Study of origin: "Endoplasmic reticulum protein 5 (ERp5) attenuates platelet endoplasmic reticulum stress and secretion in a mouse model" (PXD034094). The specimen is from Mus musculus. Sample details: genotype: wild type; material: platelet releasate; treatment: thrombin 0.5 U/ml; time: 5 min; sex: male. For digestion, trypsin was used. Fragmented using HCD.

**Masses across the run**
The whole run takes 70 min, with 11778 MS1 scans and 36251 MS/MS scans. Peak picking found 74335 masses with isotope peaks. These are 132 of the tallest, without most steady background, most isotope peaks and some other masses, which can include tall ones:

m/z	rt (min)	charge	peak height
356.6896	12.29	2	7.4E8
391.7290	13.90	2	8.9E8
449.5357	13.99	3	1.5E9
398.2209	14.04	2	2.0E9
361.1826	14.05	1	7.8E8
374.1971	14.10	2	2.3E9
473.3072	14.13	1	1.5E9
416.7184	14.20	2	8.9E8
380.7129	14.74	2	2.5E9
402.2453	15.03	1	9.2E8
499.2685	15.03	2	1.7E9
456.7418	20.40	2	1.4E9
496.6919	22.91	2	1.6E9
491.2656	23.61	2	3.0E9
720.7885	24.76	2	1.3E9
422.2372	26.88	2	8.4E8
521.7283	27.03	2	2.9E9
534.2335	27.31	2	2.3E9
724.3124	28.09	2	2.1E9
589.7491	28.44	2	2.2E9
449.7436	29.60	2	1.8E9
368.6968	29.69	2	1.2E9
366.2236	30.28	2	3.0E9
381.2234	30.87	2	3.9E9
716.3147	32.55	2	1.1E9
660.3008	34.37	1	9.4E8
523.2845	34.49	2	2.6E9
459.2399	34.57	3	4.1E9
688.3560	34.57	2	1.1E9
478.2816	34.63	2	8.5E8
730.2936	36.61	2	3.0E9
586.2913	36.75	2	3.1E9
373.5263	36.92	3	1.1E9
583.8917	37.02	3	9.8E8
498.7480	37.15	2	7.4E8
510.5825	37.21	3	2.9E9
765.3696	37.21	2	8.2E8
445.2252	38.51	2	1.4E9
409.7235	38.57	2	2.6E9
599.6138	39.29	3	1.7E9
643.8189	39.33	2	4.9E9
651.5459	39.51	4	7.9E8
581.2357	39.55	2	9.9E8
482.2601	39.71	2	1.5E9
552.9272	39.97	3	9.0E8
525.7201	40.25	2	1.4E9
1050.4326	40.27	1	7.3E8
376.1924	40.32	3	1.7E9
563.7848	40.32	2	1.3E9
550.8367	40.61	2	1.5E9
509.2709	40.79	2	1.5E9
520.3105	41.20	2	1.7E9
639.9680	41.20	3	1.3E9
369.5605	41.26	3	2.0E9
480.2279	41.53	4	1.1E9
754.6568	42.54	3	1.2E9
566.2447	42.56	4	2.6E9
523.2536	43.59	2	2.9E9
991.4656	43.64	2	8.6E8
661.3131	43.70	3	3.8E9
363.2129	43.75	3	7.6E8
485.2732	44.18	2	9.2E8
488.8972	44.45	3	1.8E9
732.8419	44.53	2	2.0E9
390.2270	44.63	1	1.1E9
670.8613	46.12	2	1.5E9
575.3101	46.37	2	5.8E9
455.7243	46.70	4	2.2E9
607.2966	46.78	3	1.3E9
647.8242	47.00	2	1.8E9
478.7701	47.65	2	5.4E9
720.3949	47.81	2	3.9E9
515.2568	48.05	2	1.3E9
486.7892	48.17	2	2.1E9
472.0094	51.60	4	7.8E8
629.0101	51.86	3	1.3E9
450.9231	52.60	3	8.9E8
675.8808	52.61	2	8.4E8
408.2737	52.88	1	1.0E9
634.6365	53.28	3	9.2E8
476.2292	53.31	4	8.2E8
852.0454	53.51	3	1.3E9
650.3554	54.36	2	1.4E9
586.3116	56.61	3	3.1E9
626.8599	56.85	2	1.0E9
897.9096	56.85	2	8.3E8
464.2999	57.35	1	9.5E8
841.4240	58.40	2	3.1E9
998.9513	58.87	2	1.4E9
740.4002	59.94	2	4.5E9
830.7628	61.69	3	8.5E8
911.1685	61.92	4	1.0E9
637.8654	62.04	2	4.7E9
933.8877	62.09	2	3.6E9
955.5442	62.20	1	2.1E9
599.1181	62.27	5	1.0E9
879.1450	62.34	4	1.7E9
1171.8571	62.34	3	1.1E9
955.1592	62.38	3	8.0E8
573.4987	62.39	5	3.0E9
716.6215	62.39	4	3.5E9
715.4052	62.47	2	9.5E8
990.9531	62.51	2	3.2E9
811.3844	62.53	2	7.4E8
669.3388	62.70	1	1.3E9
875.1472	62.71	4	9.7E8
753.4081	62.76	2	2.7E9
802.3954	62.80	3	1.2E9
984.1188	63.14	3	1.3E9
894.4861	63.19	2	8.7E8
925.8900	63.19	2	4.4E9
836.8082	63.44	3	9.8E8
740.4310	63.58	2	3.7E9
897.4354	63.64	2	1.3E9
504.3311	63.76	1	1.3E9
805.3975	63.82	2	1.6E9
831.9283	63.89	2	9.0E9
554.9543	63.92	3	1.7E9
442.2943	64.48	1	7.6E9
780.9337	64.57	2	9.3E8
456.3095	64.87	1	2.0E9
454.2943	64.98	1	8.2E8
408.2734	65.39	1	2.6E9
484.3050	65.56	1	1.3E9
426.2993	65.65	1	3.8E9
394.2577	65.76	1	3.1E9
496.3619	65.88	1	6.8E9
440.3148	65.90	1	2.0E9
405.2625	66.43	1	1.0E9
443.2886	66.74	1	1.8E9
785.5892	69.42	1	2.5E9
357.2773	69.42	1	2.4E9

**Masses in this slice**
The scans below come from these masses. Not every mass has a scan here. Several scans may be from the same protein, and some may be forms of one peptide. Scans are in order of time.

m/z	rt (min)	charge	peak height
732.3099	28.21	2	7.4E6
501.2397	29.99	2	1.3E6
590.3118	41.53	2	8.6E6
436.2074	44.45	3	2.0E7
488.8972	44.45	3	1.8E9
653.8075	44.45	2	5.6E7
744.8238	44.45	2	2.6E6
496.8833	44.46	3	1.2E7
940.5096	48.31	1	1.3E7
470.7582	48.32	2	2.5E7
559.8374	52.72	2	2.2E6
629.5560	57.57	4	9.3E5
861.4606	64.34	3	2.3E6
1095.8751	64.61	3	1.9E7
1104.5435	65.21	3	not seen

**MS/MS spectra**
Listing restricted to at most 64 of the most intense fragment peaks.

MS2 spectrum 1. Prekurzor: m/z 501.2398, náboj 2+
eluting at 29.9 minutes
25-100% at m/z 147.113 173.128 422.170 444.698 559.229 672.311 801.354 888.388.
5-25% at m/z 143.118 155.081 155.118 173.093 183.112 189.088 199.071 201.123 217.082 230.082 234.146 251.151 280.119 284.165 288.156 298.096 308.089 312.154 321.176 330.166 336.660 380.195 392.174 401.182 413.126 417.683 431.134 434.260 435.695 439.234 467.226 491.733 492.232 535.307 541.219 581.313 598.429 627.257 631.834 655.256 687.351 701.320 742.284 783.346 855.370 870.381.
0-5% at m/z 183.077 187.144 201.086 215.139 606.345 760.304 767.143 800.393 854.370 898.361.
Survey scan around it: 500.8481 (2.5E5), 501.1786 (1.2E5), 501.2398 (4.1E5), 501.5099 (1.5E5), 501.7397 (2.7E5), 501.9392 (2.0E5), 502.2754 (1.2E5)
Leading candidate: LSELHC(+57.02)DK (confidence 0.99)
Source protein: Hemoglobin subunit beta-1 (Hbb-b1, P02088) (or a close relative)
Assigned peaks:
y7: 888.388
y4: 559.229
y7^2: 444.698
y3: 422.170
y5: 672.311
y6: 801.354
y1: 147.113
a2: 173.128
b2: 201.123
b3-H2O: 312.154
b2-H2O: 183.112
int. SE: 217.082
int. HC(+57.02): 298.096
y6-H2O^2: 392.174
y5^2: 336.660
int. SELH: 467.226
y6-H2O: 783.346
int. SE-CO: 189.088
parent-H2O^2: 492.232
int. HC(+57.02)D: 413.126
y7-H2O: 870.381
b3: 330.166
y4-H2O: 541.219
int. LH: 251.151
y7-H2O^2: 435.695
int. ELH: 380.195
y4^2: 280.119
b7: 855.370
int. SE-H2O: 199.071
y6^2: 401.182

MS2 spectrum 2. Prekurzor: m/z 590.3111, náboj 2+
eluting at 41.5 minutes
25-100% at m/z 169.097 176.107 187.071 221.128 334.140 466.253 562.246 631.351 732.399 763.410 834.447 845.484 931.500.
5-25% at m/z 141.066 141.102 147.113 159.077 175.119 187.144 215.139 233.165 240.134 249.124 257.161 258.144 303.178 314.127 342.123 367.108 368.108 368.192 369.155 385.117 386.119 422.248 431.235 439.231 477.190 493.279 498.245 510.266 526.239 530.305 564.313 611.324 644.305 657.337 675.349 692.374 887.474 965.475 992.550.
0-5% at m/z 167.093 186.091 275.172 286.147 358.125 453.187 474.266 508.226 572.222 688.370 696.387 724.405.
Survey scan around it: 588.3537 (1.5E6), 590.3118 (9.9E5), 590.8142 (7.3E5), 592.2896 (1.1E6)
Leading candidate: FTPAAQAAFQK (confidence 0.99)
Source protein: Hemoglobin subunit beta-1 (Hbb-b1, P02088) (or a close relative)
Assigned peaks:
y9^2: 466.253
a2: 221.128
y7: 763.410
y9: 931.500
y8: 834.447
y5: 564.313
b2: 249.124
int. PAA: 240.134
y1: 147.113
int. PAAQAA: 510.266
y6: 692.374
y4: 493.279
int. PAAQ: 368.192
y2-NH3: 258.144
y2-H2O: 257.161
int. PAAQA: 439.231
y6-NH3: 675.349
y2: 275.172

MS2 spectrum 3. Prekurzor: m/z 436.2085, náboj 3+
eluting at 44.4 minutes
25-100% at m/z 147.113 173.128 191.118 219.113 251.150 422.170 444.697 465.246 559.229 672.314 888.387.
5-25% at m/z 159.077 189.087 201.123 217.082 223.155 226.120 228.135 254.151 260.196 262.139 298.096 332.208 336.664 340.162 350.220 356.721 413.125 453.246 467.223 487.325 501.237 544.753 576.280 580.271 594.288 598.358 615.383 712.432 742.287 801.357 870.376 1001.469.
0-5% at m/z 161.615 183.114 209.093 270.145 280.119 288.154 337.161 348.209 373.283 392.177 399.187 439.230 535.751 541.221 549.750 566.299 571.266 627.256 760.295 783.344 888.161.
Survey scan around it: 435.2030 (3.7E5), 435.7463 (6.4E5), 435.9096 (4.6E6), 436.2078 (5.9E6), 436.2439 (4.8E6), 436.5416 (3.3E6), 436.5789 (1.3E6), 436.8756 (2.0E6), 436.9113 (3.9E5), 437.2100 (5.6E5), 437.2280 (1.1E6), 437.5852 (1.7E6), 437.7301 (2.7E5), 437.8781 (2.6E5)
Relative to scan 1, the neutral mass is about 305.14 Da heavier. Shared peaks include that scan's y3, y4, y4^2, y5, y5^2, y6, y7 and y7^2.
Leading candidate: FASLSELHC(+57.02)DK (confidence 0.99)
Source protein: Hemoglobin subunit beta-1 (Hbb-b1, P02088) (or a close relative)
Assigned peaks:
int. SL-CO: 173.128
y7: 888.387
a2: 191.118
y4: 559.229
y5: 672.314
int. LH: 251.150
y3: 422.170
y1: 147.113
y7^2: 444.697
b2: 219.113
int. SL: 201.123
int. LH-CO: 223.155
y6: 801.357
y9^2: 544.753
y8^2: 501.237
int. SE: 217.082
y7-H2O: 870.376
int. SELH: 467.223
int. AS: 159.077
y10^2: 580.271
y8: 1001.469
int. SE-CO: 189.087
int. HC(+57.02): 298.096
int. HC(+57.02)D: 413.125
y5^2: 336.664
y2: 262.139
y9-H2O^2: 535.751
y6-H2O: 783.344
int. SL-H2O: 183.114
y4-H2O: 541.221
y6-H2O^2: 392.177
y4^2: 280.119
int. SLS: 288.154
y10-H2O^2: 571.266
int. SLS-H2O: 270.145

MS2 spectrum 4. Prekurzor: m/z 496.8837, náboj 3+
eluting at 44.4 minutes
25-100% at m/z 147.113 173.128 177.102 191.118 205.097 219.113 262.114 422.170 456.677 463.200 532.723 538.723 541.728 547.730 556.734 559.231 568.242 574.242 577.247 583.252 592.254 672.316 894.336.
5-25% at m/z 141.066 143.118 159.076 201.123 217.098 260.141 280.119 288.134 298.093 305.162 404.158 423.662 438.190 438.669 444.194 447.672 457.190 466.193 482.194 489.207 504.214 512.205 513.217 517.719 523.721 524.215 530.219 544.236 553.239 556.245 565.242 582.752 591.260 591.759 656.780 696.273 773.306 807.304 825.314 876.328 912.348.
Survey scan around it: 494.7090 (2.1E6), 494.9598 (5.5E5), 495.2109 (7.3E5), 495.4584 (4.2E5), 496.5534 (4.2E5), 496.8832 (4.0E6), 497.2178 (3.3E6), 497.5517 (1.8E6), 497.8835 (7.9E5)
Compared with scan 3, the neutral mass is about 182.03 Da heavier. The two peak together, so the shorter may have broken off the longer in the ion source. Recurring here: scan 3's y1, y3, y4, y4^2 and y5. Shifted by that mass, divided by the ion's charge: scan 3's y8^2 to 592.254 (y10^2 here).
Leading candidate: GTFASLSELHC(+57.02)DK + an aluminium ion in place of three protons (+23.958 Da) (site open) (confidence 0.90)
Source protein: Hemoglobin subunit beta-1 (Hbb-b1, P02088) (or a close relative)
Assigned peaks:
y4: 559.231
y3: 422.170
int. FA-CO: 191.118
y1: 147.113
y10-H2O^2: 583.252
y9^2: 556.734
y9-H2O^2: 547.730
int. SL-CO: 173.128
int. FA: 219.113
y5: 672.316
y7-H2O: 894.336
y10^2: 592.254
y7^2: 456.677
y3-H2O: 404.158
y7-H2O^2: 447.672
y7: 912.348
y4^2: 280.119
b3-H2O: 288.134
y8-H2O^2: 504.214
y8^2: 513.217
y6-H2O: 807.304
b2: 159.076
int. SL: 201.123
y11-H2O^2: 656.780
y6: 825.314
b2-H2O: 141.066
y11^3: 444.194

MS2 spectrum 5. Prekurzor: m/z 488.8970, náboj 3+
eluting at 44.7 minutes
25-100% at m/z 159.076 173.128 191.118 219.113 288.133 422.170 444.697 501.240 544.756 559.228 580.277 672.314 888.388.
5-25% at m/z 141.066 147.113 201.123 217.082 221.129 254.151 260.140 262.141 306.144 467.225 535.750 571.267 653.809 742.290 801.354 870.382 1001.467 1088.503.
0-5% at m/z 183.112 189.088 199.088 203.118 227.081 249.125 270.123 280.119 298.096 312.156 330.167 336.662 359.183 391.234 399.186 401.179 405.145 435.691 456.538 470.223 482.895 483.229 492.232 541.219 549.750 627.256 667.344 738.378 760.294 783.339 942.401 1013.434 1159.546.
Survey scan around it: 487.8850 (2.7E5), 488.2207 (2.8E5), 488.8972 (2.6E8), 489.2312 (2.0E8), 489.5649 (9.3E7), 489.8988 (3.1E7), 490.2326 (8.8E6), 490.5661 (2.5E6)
Relative to scan 4, this peptide measures about 23.96 Da lighter. Shared peaks include that scan's b2, y1, y3, y4, y4^2 and y5. Moved by the same mass, divided by the ion's charge: that scan's y6 to 801.354, y7 to 888.388, y7^2 to 444.697, y8^2 to 501.240, y9^2 to 544.756.
Leading candidate: GTFASLSELHC(+57.02)DK (confidence 0.99)
Source protein: Hemoglobin subunit beta-1 (Hbb-b1, P02088) (or a close relative)
Assigned peaks:
y7: 888.388
int. SL-CO: 173.128
y4: 559.228
int. FA-CO: 191.118
y9^2: 544.756
b2: 159.076
y3: 422.170
y5: 672.314
b3-H2O: 288.133
y10^2: 580.277
y7^2: 444.697
y8^2: 501.240
int. FA: 219.113
y6: 801.354
y9: 1088.503
b3: 306.144
int. SL: 201.123
y8: 1001.467
int. TF-CO: 221.129
y10-H2O^2: 571.267
y9-H2O^2: 535.750
y7-H2O: 870.382
y11^2: 653.809
b2-H2O: 141.066
int. SELH: 467.225
y1: 147.113
int. SE: 217.082
y2: 262.141
y10: 1159.546
y4-H2O: 541.219
int. HC(+57.02): 298.096
y5^2: 336.662
y7-H2O^2: 435.691
int. SE-CO: 189.088
int. SL-H2O: 183.112
y4^2: 280.119
y6-H2O: 783.339
parent-H2O^3+i: 483.229
y6^2: 401.179
y8-H2O^2: 492.232
parent-H2O^3: 482.895
y3-NH3: 405.145
int. LSE-H2O: 312.156
int. TF: 249.125
int. LSE: 330.167

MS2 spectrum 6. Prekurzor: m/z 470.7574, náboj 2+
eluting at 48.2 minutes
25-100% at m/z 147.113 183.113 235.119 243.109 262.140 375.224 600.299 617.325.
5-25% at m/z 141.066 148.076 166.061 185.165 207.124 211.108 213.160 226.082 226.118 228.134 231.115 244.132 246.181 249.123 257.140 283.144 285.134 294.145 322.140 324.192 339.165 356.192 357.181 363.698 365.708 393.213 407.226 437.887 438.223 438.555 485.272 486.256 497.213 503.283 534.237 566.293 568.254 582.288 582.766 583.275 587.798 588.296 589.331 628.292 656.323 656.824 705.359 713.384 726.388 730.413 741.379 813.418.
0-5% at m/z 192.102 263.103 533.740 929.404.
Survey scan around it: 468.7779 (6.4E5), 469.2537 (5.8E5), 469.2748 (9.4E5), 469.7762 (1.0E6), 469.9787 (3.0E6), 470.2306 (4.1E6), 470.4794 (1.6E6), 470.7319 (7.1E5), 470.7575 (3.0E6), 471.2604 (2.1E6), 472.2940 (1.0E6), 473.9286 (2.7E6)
Leading candidate: (-17.03)-QVLNQIDK (confidence 0.99)
Source protein: Alpha-2-HS-glycoprotein (Ahsg, P29699)
Assigned peaks:
a2: 183.113
y5: 617.325
y1: 147.113
y2: 262.140
int. NQ: 243.109
y3: 375.224
y5-NH3: 600.299
y6: 730.413
y4: 503.283
int. LN: 228.134
y4-NH3: 486.256
int. LNQ: 356.192
b2: 211.108
b5: 566.293
y4-H2O: 485.272
b3: 324.192
y6-NH3: 713.384
int. VL-CO: 185.165
int. VL: 213.160
y6^2: 365.708
y2-H2O: 244.132

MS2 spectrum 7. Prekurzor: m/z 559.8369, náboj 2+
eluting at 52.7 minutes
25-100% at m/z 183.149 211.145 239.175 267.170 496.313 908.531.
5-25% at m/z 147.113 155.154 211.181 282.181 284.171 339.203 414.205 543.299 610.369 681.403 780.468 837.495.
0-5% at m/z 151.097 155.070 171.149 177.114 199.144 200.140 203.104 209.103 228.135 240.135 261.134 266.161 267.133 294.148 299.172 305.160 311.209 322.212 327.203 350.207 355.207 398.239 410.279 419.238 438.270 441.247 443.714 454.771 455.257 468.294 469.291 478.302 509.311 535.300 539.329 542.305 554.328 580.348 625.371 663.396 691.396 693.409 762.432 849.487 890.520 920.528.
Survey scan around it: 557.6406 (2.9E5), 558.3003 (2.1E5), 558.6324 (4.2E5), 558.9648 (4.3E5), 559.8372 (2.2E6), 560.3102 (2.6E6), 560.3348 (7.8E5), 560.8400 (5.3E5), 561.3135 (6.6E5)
Leading candidate: VVAGVAT(-18.01)ALAHK (confidence 0.35); alternatively another sequence or form (confidence 0.65)
Source protein: Hemoglobin subunit beta-1 (Hbb-b1, P02088) (or a close relative), if the peptide is right
Assigned peaks:
y1: 147.113
y2: 284.171
a2: 171.149
y3: 355.207
y2-H2O: 266.161
y5: 539.329
y10: 920.528
y4: 468.294
b2: 199.144
b4: 327.203
y7: 693.409
y9: 849.487
b7: 580.348

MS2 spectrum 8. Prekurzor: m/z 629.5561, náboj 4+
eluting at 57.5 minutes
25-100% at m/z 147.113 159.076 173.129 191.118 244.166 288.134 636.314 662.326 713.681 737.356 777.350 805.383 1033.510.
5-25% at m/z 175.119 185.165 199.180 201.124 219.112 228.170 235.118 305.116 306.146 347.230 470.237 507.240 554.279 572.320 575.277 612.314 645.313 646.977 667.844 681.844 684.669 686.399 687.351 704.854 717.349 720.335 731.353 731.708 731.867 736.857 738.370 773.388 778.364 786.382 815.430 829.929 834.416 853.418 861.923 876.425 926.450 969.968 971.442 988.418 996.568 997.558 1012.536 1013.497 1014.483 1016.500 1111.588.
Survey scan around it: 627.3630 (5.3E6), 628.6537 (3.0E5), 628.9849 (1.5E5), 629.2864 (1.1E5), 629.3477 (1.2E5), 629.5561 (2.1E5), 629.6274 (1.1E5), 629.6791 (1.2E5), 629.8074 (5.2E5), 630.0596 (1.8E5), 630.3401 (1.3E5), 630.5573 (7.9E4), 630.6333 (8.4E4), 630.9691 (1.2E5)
Relative to scan 5, the neutral mass is about 1050.53 Da heavier. Recurring here: that scan's b2 and b3. Moved by the same mass, divided by the ion's charge: scan 5's y4^2 to 805.383 (y13^2 here), y5^2 to 861.923 (y14^2 here), y6^2 to 926.450 (y15^2 here), y7^2 to 969.968 (y16^2 here).
Leading candidate: GTFASLSELHCDKLHVDPENFR (confidence 0.99)
Source protein: Hemoglobin subunit beta-1 (Hbb-b1, P02088) (or a close relative)
Assigned peaks:
y5: 662.326
y19^3: 737.356
y18^3: 713.681
y13^2: 805.383
b3-H2O: 288.134
int. SL-CO: 173.129
y6: 777.350
int. FA-CO: 191.118
b2: 159.076
y16^2: 969.968
y8^2: 507.240
int. FA: 219.112
y17^3: 684.669
y7: 876.425
y12^2: 736.857
int. SL: 201.124
y16^3: 646.977
b3: 306.146
y1: 175.119
y8: 1013.497
y14^2: 861.923
y20^3: 786.382
y15^2: 926.450
y14-NH3^2: 853.418

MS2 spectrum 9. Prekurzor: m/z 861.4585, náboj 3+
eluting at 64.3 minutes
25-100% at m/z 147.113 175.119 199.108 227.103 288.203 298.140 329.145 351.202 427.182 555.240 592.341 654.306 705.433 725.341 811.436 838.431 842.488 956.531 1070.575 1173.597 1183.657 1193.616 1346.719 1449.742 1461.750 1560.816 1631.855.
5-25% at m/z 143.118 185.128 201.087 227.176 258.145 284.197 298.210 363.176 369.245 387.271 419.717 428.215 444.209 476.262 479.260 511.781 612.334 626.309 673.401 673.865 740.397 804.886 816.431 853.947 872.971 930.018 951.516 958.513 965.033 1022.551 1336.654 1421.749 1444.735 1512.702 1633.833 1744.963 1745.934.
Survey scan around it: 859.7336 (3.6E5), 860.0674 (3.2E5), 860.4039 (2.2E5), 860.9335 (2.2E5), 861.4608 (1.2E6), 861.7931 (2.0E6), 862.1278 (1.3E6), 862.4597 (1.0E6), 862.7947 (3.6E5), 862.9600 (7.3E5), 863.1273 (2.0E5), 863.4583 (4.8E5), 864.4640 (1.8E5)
Leading candidate: PEAEQVALLAVDYLNNHLLQGFK (confidence 0.99)
Source protein: Alpha-2-HS-glycoprotein (Ahsg, P29699)
Assigned peaks:
b2: 227.103
a2: 199.108
b3: 298.140
y12: 1461.750
y9: 1070.575
b8: 838.431
b5: 555.240
b4: 427.182
y5: 592.341
b7: 725.341
y14: 1631.855
y3: 351.202
y1: 147.113
b6: 654.306
y13: 1560.816
y10: 1183.657
y11: 1346.719
y8: 956.531
y6: 705.433
int. AEQ: 329.145
y7: 842.488
y4: 479.260
b9: 951.516
y17^2: 965.033
y11^2: 673.865
int. ALL: 298.210
y14^2: 816.431
int. AL: 185.128
int. VAL: 284.197
b10: 1022.551
y15^2: 872.971
int. AEQV: 428.215
int. LL: 227.176
int. EA: 201.087

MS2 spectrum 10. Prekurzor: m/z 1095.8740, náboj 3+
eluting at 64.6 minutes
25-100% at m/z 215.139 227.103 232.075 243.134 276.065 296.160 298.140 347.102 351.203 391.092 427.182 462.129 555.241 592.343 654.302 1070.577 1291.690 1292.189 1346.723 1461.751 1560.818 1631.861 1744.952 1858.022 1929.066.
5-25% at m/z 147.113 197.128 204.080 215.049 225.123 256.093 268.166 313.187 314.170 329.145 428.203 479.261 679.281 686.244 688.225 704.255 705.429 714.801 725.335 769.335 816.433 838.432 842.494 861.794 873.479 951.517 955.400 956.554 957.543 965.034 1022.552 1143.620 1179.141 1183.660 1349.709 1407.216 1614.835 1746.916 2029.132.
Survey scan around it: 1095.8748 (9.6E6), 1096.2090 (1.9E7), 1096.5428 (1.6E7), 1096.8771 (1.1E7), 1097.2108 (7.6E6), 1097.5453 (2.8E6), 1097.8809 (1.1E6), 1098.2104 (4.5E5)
Against scan 9, the neutral mass is about 703.25 Da heavier. Shared peaks include that scan's y9, y10, y11, y12, y13, y14, y14^2 and y17^2.
Leading candidate: ELAC(+57.02)DDPEAEQVALLAVDYLNNHLLQGFK (confidence 0.99)
Source protein: Alpha-2-HS-glycoprotein (Ahsg, P29699)
Assigned peaks:
a2: 215.139
y14: 1631.861
int. C(+57.02)DD: 391.092
y23^2+i: 1292.189
y12: 1461.751
b2: 243.134
y13: 1560.818
y15: 1744.952
int. AC(+57.02)DD: 462.129
y9: 1070.577
int. AC(+57.02): 232.075
y11: 1346.723
y23^2: 1291.690
y17: 1929.066
int. C(+57.02)D: 276.065
y3: 351.203
int. PEAEQ: 555.241
int. AC(+57.02)D: 347.102
int. PEA: 298.140
y5: 592.343
b3-H2O: 296.160
int. PEAE: 427.182
int. PE: 227.103
y16: 1858.022
y10: 1183.660
b3: 314.170
y4: 479.261
y6: 705.429
y7: 842.494
b2-H2O: 225.123
b6: 704.255
y17^2: 965.034
int. AC(+57.02)-CO: 204.080
y14^2: 816.433
y14-NH3: 1614.835
b6-H2O: 686.244
y1: 147.113
int. AEQ: 329.145

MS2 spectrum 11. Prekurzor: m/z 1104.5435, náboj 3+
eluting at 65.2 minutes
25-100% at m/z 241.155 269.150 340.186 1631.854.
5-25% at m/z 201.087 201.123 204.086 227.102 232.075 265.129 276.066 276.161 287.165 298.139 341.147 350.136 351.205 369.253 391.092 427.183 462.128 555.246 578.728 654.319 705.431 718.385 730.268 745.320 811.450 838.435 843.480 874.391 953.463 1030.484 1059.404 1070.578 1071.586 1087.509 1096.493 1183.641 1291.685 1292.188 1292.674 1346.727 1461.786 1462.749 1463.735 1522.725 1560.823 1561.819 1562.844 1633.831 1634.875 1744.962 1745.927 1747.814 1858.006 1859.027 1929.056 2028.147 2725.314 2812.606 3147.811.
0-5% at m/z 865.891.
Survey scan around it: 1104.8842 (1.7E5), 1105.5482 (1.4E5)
Against scan 10, this peptide measures about 26.01 Da heavier. Recurring here: scan 10's y10, y11, y13, y14, y15, y16, y17 and y23^2. Shifted by that mass: scan 10's b2 to 269.150, b3 to 340.186, b6 to 730.268.
Leading candidate: (+26.02)-ELAC(+57.02)DDPEAEQVALLAVDYLNNHLLQGFK (confidence 0.90)
Source protein: Alpha-2-HS-glycoprotein (Ahsg, P29699)
Assigned peaks:
a2: 241.155
b2: 269.150
b3: 340.186
y14: 1631.854
y13+i: 1561.819
y17: 1929.056
y13: 1560.823
int. C(+57.02)DD: 391.092
int. PEAEQ: 555.246
y23^2+i: 1292.188
y11: 1346.727
y15: 1744.962
int. AC(+57.02)DD: 462.128
b6: 730.268
int. PEAE: 427.183
y9+i: 1071.586
y16: 1858.006
int. PEA: 298.139
int. PE: 227.102
int. AC(+57.02): 232.075
y18: 2028.147
y9: 1070.578
y10: 1183.641
y23^2: 1291.685
int. C(+57.02)D: 276.066
int. EA: 201.087
y3: 351.205
y6: 705.431

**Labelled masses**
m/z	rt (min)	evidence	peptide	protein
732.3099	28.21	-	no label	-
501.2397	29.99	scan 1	LSELHC(+57.02)DK	Hbb-b1 (or a close relative)
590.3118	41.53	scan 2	FTPAAQAAFQK	Hbb-b1 (or a close relative)
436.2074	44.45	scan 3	FASLSELHC(+57.02)DK	Hbb-b1 (or a close relative)
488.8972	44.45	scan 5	GTFASLSELHC(+57.02)DK	Hbb-b1 (or a close relative)
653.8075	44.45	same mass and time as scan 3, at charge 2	FASLSELHC(+57.02)DK	Hbb-b1 (or a close relative)
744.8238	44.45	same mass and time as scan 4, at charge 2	GTFASLSELHC(+57.02)DK, carrying an aluminium ion in place of three protons (+23.958 Da) at an undetermined site	Hbb-b1 (or a close relative)
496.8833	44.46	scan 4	GTFASLSELHC(+57.02)DK with an aluminium ion in place of three protons (+23.958 Da) (unlocalised)	Hbb-b1 (or a close relative)
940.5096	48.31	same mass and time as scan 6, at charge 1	(-17.03)-QVLNQIDK	Ahsg
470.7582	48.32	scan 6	(-17.03)-QVLNQIDK	Ahsg
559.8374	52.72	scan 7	VVAGVAT(-18.01)ALAHK (only a guess)	Hbb-b1 (or a close relative), if the peptide is right
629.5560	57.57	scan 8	GTFASLSELHCDKLHVDPENFR	Hbb-b1 (or a close relative)
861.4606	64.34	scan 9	PEAEQVALLAVDYLNNHLLQGFK	Ahsg
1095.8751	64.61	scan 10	ELAC(+57.02)DDPEAEQVALLAVDYLNNHLLQGFK	Ahsg
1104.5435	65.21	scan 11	(+26.02)-ELAC(+57.02)DDPEAEQVALLAVDYLNNHLLQGFK	Ahsg

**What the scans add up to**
- Scans 1, 2, 3, 4, 5 and 8: 5 peptides of Hemoglobin subunit beta-1 (Hbb-b1, P02088). These scans cover residues 84-105 and 123-133 of its 147 residues. Each could also come from a close relative. Scan 7 may belong here too.
- Scans 6, 9, 10 and 11: 3 peptides of Alpha-2-HS-glycoprotein (Ahsg, P29699). These scans cover residues 29-65 of its 345 residues.